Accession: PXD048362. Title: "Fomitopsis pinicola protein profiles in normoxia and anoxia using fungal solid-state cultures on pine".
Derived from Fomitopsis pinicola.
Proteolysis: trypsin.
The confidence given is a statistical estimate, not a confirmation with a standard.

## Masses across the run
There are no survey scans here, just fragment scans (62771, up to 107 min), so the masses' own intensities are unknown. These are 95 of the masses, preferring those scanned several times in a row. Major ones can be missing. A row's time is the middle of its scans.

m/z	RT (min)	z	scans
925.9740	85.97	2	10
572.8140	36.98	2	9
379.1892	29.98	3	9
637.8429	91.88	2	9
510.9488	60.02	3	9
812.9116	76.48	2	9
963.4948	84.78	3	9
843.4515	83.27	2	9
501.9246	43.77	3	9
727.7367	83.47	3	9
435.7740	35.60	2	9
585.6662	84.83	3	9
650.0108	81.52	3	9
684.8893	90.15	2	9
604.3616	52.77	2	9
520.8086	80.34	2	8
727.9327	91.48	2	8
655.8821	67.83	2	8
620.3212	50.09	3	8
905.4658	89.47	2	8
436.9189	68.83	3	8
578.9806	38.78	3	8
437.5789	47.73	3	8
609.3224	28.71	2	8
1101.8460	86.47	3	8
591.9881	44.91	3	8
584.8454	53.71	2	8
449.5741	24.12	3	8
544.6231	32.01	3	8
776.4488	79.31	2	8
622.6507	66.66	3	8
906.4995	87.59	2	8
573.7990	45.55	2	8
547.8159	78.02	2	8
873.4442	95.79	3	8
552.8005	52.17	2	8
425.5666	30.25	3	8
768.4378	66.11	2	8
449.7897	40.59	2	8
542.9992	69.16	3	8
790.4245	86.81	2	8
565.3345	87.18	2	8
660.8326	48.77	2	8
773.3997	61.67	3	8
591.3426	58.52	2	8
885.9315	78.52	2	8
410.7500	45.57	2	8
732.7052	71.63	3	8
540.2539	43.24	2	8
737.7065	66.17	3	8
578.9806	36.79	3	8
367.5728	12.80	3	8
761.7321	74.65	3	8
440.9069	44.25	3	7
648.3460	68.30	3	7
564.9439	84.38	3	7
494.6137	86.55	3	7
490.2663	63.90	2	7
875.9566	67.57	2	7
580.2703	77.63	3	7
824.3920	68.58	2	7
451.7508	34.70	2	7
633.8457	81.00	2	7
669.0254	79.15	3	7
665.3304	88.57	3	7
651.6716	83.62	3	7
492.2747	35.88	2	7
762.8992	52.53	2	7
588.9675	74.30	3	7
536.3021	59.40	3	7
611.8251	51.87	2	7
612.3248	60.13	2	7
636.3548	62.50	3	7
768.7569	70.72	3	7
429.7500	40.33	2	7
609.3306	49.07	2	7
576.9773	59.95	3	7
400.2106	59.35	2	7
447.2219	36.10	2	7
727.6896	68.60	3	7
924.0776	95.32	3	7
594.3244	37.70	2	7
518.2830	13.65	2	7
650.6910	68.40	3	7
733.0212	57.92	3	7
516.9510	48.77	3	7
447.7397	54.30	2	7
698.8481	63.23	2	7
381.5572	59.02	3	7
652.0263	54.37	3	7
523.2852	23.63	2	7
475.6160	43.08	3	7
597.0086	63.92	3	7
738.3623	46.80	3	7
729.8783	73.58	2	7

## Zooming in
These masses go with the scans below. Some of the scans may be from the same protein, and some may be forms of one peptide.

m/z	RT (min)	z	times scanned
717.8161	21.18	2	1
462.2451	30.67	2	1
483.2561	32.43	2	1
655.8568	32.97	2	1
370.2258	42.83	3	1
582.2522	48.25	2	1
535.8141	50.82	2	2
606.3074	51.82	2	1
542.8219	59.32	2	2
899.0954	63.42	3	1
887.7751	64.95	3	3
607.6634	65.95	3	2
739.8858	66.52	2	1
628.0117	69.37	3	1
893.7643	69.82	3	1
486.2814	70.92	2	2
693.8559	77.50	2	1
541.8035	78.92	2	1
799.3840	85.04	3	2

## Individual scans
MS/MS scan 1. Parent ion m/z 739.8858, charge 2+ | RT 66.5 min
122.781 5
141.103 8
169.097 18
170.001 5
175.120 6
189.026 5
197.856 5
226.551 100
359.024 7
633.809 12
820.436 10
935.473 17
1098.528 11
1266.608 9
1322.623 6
Marked peaks:
175.120 → y1
820.436 → y6
935.473 → y7
1098.528 → y8
1266.608 → y10
633.809 → y10^2
Candidates, best first:
1. LVPAYDQFIQER [0.90]
From: Ribosome biogenesis protein ERB1 (ERB1, S8FX89, Fomitopsis schrenkii)

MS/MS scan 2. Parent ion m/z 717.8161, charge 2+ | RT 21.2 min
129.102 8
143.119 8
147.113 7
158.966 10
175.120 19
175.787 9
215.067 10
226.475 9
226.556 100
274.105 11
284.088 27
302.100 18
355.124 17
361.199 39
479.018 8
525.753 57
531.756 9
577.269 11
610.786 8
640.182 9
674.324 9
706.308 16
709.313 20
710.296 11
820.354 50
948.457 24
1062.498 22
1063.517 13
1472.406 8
Marked peaks:
175.120 → y1
361.199 → y2
577.269 → y4
706.308 → y5
820.354 → y6
948.457 → y7
1062.498 → y8
531.756 → y8^2
610.786 → y10^2
215.067 → b2
302.100 → b3
284.088 → b3-H2O
355.124 → b4-H2O
274.105 → a3
709.313 → prec-NH3^2
Candidates, best first:
1. (ac)-GDSANKNESEWR [0.99]
From: Peptide-methionine (R)-S-oxide reductase (FOMPIDRAFT_1023393, S8FI08, Fomitopsis schrenkii)

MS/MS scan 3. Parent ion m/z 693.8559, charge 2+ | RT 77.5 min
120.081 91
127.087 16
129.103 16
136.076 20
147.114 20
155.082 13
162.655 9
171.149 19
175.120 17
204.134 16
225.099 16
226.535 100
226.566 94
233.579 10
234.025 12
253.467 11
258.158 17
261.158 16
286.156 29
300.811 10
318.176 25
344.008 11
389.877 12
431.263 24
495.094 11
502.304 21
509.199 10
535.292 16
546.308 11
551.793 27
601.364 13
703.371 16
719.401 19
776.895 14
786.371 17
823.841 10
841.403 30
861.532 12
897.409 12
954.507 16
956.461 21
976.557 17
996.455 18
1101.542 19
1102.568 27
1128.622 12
Marked peaks:
147.114 → y1
204.134 → y2
841.403 → y9
954.507 → y10
1101.542 → y11
286.156 → b2
546.308 → b4
129.103 → y1-H2O
258.158 → a2
120.081 → immonium F
Candidates, best first:
1. VWFITGTSSGFGK [0.90]
From: NAD-binding protein (FOMPIDRAFT_1037691, S8DZ81, Fomitopsis schrenkii)

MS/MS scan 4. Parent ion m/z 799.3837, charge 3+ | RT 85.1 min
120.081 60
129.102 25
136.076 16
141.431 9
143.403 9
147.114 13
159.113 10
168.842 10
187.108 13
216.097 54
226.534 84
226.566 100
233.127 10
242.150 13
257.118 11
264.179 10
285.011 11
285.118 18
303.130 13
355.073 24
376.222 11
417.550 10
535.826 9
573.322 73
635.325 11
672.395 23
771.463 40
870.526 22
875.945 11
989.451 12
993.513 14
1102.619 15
Marked peaks:
147.114 → y1
376.222 → y3
993.513 → y8
875.945 → y15^2
216.097 → b2
303.130 → b3
129.102 → y1-H2O
989.451 → y17-NH3^2
285.118 → b3-H2O
120.081 → immonium F
Candidates, best first:
1. SQSVEDSVNQLTDHVFSFTQK [0.90]
From: Glycogen [starch] synthase (FOMPIDRAFT_1024034, S8E491, Fomitopsis schrenkii)

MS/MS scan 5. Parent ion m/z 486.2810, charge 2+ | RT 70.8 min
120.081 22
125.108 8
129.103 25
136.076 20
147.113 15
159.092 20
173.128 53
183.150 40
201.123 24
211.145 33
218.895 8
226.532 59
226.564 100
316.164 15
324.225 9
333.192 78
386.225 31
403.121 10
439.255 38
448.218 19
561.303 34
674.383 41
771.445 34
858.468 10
Marked peaks:
147.113 → y1
333.192 → y2
448.218 → y3
561.303 → y4
674.383 → y5
771.445 → y6
386.225 → y6^2
858.468 → y7
201.123 → b2
129.103 → y1-H2O
316.164 → y2-NH3
173.128 → a2
183.150 → int. PL-CO
211.145 → int. PL
324.225 → int. PLL
439.255 → int. PLLD
159.092 → immonium W
Candidates, best first:
1. LSPLLDWK [0.99]
From: Glycogen [starch] synthase (FOMPIDRAFT_1024034, S8E491, Fomitopsis schrenkii)

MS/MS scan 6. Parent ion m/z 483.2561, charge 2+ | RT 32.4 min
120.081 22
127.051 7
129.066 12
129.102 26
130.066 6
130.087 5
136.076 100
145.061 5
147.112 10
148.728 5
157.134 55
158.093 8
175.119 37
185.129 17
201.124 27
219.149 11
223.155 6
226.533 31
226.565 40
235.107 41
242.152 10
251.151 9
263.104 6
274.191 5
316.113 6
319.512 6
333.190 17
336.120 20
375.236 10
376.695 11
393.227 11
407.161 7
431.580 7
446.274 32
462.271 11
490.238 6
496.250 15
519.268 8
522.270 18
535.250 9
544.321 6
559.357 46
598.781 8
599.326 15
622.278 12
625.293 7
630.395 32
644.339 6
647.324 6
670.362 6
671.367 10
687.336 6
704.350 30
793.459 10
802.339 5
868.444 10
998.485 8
Marked peaks:
175.119 → y1
274.191 → y2
375.236 → y3
446.274 → y4
559.357 → y5
630.395 → y6
793.459 → y7
336.120 → b3
407.161 → b4
158.093 → y1-NH3
145.061 → a2
136.076 → immonium Y
Candidates, best first:
1. GDYAIATVR [0.99]
From: NAD-binding protein (FOMPIDRAFT_1037691, S8DZ81, Fomitopsis schrenkii)
Likely co-fragmented peptide: ALGAAEDM(ox)AHSSLR, charge 3, m/z 482.23; its peaks: b2 185.129, b3 242.152, y4 462.271, y5 599.326, y6 670.362

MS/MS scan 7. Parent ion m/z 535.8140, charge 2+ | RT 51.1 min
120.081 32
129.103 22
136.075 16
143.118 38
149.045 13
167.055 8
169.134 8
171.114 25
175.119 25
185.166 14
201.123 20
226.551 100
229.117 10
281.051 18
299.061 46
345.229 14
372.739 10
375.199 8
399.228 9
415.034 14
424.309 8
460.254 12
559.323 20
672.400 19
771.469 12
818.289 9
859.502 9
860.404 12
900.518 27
Marked peaks:
175.119 → y1
345.229 → y3
460.254 → y4
559.323 → y5
672.400 → y6
771.469 → y7
900.518 → y8
171.114 → b2
399.228 → b4
143.118 → a2
Candidates, best first:
1. AVEVIVDVAR [0.99]
From: NAD-binding protein (FOMPIDRAFT_1037691, S8DZ81, Fomitopsis schrenkii)

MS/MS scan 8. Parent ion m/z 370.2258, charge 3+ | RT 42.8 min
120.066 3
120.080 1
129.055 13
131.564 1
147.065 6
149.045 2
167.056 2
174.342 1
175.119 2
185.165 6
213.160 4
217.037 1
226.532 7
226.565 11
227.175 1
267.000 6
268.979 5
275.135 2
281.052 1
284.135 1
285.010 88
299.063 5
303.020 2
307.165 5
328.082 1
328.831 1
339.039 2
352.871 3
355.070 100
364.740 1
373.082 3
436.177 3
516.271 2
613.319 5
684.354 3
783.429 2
Marked peaks:
175.119 → y1
516.271 → y4
613.319 → y5
307.165 → y5^2
684.354 → y6
783.429 → y7
213.160 → b2
185.165 → a2
120.080 → immonium F
Candidates, best first:
1. VLLVAPGHFR [0.90]
From: NAD-binding protein (FOMPIDRAFT_1037691, S8DZ81, Fomitopsis schrenkii)

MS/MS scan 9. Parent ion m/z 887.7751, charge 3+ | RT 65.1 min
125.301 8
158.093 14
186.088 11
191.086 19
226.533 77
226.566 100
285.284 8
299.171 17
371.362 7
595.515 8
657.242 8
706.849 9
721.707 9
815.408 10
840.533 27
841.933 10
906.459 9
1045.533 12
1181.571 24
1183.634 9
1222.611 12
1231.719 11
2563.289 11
Marked peaks:
840.533 → y7
1183.634 → y10
1181.571 → y21^2
186.088 → b2
299.171 → b3
1045.533 → b10
158.093 → a2
Candidates, best first:
1. NALPPVTTHNMADDNNDPILTQIR selected as M+1 [0.60]
From: Glycogen [starch] synthase (FOMPIDRAFT_1024034, S8E491, Fomitopsis schrenkii), if the peptide is right

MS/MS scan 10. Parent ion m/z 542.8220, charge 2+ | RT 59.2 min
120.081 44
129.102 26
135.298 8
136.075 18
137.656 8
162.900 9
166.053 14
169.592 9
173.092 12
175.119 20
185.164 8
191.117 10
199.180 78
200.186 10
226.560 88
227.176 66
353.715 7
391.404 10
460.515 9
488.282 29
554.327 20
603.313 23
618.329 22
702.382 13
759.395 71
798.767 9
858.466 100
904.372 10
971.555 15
Marked peaks:
175.119 → y1
488.282 → y4
603.313 → y5
702.382 → y6
759.395 → y7
858.466 → y8
971.555 → y9
227.176 → b2
199.180 → a2
200.186 → a2 isotope
Candidates, best first:
1. ILVGVDLAER [0.99]
From: CDP-diacylglycerol--inositol 3-phosphatidyltransferase (FOMPIDRAFT_1021196, S8FYI4, Fomitopsis schrenkii)

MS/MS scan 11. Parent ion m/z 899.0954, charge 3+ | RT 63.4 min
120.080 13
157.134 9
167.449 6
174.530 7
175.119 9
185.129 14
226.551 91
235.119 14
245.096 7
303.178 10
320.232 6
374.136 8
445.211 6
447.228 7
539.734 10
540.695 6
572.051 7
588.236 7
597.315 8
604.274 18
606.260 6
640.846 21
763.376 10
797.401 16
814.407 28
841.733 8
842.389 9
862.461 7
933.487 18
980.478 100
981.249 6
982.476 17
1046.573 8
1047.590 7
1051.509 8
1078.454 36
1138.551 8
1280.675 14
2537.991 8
Marked peaks:
175.119 → y1
763.376 → y6
862.461 → y7
933.487 → y8
1046.573 → y9
1280.675 → y11
640.846 → y11^2
797.401 → y14^2
841.733 → y22^3
1138.551 → b21^2
Candidates, best first:
1. TAPM(ox)EVEAQEPTDPHLAVTLENMR [0.90]
From: Glycogen [starch] synthase (FOMPIDRAFT_1024034, S8E491, Fomitopsis schrenkii)

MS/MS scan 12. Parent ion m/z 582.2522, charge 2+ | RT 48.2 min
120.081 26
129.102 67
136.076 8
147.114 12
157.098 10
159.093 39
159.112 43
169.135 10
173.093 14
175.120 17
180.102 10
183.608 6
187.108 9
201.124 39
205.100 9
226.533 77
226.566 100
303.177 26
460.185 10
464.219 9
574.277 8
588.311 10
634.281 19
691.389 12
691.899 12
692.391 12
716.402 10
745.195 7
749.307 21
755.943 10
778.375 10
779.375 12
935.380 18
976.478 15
Marked peaks:
175.120 → y1
303.177 → y2
634.281 → y5
749.307 → y6
935.380 → y7
201.124 → a2
159.093 → immonium W
Candidates, best first:
1. DLWDSEDQR [0.99]
From: N-acetyltransferase domain-containing protein (FOMPIDRAFT_1050695, S8FM87, Fomitopsis schrenkii)

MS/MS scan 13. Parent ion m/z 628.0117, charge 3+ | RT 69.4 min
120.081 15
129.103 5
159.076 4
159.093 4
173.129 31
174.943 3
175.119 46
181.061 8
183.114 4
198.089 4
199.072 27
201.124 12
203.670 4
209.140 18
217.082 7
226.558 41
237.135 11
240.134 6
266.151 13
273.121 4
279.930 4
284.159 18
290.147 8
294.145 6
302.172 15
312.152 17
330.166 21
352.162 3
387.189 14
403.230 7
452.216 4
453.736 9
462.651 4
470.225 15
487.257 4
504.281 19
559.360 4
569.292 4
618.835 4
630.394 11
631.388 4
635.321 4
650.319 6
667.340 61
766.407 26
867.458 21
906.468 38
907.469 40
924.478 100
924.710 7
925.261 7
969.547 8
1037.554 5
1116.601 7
Marked peaks:
175.119 → y1
559.360 → y5
630.394 → y6
969.547 → y9
237.135 → b2
352.162 → b3
766.407 → b7
635.321 → b6-H2O
209.140 → a2
120.081 → immonium F
Candidates, best first:
1. HVDVTTIFTTHATLLGR [0.90]
From: Glycogen [starch] synthase (FOMPIDRAFT_1024034, S8E491, Fomitopsis schrenkii)

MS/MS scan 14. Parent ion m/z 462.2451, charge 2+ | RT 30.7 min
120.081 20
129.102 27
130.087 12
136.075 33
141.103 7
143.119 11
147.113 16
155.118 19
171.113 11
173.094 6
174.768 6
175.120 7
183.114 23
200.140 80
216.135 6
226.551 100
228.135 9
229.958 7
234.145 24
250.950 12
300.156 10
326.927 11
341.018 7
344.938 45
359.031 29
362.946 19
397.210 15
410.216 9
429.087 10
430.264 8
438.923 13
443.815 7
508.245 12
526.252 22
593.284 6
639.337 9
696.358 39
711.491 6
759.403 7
Marked peaks:
147.113 → y1
234.145 → y2
397.210 → y3
526.252 → y4
639.337 → y5
696.358 → y6
228.135 → b2
129.102 → y1-H2O
130.087 → y1-NH3
216.135 → y2-H2O
508.245 → y4-H2O
200.140 → a2
300.156 → int. GIE
136.075 → immonium Y
Candidates, best first:
1. NLGIEYSK [0.99]
From: Glycogen [starch] synthase (FOMPIDRAFT_1024034, S8E491, Fomitopsis schrenkii)

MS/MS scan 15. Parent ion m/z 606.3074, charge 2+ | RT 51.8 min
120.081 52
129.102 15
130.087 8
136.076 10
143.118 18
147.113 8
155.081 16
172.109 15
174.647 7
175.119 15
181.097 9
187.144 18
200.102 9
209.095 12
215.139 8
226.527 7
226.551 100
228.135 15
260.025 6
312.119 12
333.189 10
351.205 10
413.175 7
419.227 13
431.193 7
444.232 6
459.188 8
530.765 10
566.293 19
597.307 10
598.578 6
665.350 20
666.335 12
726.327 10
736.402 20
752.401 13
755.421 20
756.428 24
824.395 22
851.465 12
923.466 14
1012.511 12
Marked peaks:
147.113 → y1
419.227 → y4
566.293 → y5
665.350 → y6
333.189 → y6^2
736.402 → y7
1012.511 → y9
200.102 → b2
129.102 → y1-H2O
130.087 → y1-NH3
312.119 → b3-NH3
459.188 → b4-NH3
172.109 → a2
597.307 → prec-H2O^2
120.081 → immonium F
Candidates, best first:
1. QAEFAVFSNAK [0.99]
From: Aspartate-semialdehyde dehydrogenase (FOMPIDRAFT_1016255, S8FRD2, Fomitopsis schrenkii)

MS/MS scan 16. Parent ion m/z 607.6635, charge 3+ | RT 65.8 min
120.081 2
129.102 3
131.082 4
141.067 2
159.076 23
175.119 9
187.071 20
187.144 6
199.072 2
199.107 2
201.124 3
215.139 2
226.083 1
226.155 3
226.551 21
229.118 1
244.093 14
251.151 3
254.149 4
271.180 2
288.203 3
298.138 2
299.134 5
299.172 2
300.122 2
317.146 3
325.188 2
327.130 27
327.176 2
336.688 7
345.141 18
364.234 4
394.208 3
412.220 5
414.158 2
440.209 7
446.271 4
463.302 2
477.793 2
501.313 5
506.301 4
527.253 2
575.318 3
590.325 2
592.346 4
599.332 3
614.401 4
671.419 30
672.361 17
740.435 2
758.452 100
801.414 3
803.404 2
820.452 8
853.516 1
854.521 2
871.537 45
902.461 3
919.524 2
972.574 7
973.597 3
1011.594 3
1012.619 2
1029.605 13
Marked peaks:
175.119 → y1
288.203 → y2
446.271 → y4
575.318 → y5
672.361 → y6
336.688 → y6^2
801.414 → y7
902.461 → y8
251.151 → b2
364.234 → b3
463.302 → b4
592.346 → b5
820.452 → b7
919.524 → b8
271.180 → y2-NH3
Candidates, best first:
1. LHIVELDVTEPEASIR [0.90]
From: NAD-binding protein (FOMPIDRAFT_1037691, S8DZ81, Fomitopsis schrenkii)
Likely co-fragmented peptide: DAGTISGLNVLR, charge 2, m/z 608.34; its peaks: b2 187.071, b3 244.093, b4 345.141, y4 501.313, y5 614.401, y6 671.419, y7 758.452, y8 871.537, y10 1029.605

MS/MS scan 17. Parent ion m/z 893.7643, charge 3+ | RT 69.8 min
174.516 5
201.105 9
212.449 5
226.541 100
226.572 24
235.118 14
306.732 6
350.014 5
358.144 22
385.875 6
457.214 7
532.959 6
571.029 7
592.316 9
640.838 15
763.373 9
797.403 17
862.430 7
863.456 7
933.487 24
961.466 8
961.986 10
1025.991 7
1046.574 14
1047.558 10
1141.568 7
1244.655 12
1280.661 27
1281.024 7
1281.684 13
Relative to scan 11, this peptide measures about 15.99 Da lighter. Recurring here: scan 11's y6, y8, y9, y11, y11^2 and y14^2.
Marked peaks:
763.373 → y6
862.430 → y7
933.487 → y8
1046.574 → y9
592.316 → y10^2
1280.661 → y11
640.838 → y11^2
797.403 → y14^2
961.466 → y17^2
1025.991 → y18^2
358.144 → int. PME
Candidates, best first:
1. TAPMEVEAQEPTDPHLAVTLENMR [0.90]
From: Glycogen [starch] synthase (FOMPIDRAFT_1024034, S8E491, Fomitopsis schrenkii)

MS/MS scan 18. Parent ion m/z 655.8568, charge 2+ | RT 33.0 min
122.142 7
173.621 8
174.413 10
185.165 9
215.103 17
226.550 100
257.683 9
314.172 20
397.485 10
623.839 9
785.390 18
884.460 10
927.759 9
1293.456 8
Marked peaks:
785.390 → y8
884.460 → y9
215.103 → b2
314.172 → b3
Candidates, best first:
1. VDVLVNNAGNAPK [0.90]
From: NAD-binding protein (FOMPIDRAFT_1037691, S8DZ81, Fomitopsis schrenkii)

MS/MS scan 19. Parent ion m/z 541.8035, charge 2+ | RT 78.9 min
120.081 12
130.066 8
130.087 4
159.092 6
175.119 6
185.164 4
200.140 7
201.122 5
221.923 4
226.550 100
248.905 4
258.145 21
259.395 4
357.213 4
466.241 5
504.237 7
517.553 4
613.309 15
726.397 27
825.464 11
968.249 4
Marked peaks:
175.119 → y1
466.241 → y4
613.309 → y5
726.397 → y6
825.464 → y7
258.145 → b3
357.213 → b4
120.081 → immonium F
Candidates, best first:
1. SGLVIFFGSR [0.99]
From: NAD-binding protein (FOMPIDRAFT_1037691, S8DZ81, Fomitopsis schrenkii)

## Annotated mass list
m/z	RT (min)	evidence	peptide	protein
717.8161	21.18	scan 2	(ac)-GDSANKNESEWR	Peptide-methionine (R)-S-oxide reductase (S8FI08)
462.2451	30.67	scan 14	NLGIEYSK	Glycogen [starch] synthase (S8E491)
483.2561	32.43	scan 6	GDYAIATVR	NAD-binding protein (S8DZ81)
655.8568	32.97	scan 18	VDVLVNNAGNAPK	NAD-binding protein (S8DZ81)
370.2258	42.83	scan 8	VLLVAPGHFR	NAD-binding protein (S8DZ81)
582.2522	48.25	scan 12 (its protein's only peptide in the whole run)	DLWDSEDQR	N-acetyltransferase domain-containing protein (S8FM87) (rests on one peptide)
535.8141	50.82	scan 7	AVEVIVDVAR	NAD-binding protein (S8DZ81)
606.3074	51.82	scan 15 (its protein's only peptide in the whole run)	QAEFAVFSNAK	Aspartate-semialdehyde dehydrogenase (S8FRD2) (rests on one peptide)
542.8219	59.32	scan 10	ILVGVDLAER	CDP-diacylglycerol--inositol 3-phosphatidyltransferase (S8FYI4)
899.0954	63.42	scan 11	TAPM(ox)EVEAQEPTDPHLAVTLENMR	Glycogen [starch] synthase (S8E491)
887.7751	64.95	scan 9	NALPPVTTHNMADDNNDPILTQIR selected as M+1 (uncertain)	Glycogen [starch] synthase (S8E491), if the peptide is right
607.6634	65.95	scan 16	LHIVELDVTEPEASIR	NAD-binding protein (S8DZ81)
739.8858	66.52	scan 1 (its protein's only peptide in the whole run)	LVPAYDQFIQER	ERB1 (rests on one peptide)
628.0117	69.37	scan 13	HVDVTTIFTTHATLLGR	Glycogen [starch] synthase (S8E491)
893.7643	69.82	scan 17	TAPMEVEAQEPTDPHLAVTLENMR	Glycogen [starch] synthase (S8E491)
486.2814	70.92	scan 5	LSPLLDWK	Glycogen [starch] synthase (S8E491)
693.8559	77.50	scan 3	VWFITGTSSGFGK	NAD-binding protein (S8DZ81)
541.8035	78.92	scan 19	SGLVIFFGSR	NAD-binding protein (S8DZ81)
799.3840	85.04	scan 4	SQSVEDSVNQLTDHVFSFTQK	Glycogen [starch] synthase (S8E491)

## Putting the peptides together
- Scans 3, 6, 7, 8, 16, 18 and 19: 7 peptides of NAD-binding protein (FOMPIDRAFT_1037691, S8DZ81, Fomitopsis schrenkii). These scans cover residues 14-26, 36-44, 61-76, 89-101, 139-148, 186-195 and 238-247 of its 301 residues.
- Scans 4, 5, 11, 13, 14 and 17: 5 peptides of Glycogen [starch] synthase (FOMPIDRAFT_1024034, S8E491, Fomitopsis schrenkii). These scans cover residues 56-79, 178-194, 545-565 and 580-595 of its 736 residues. Scan 9 may belong here too.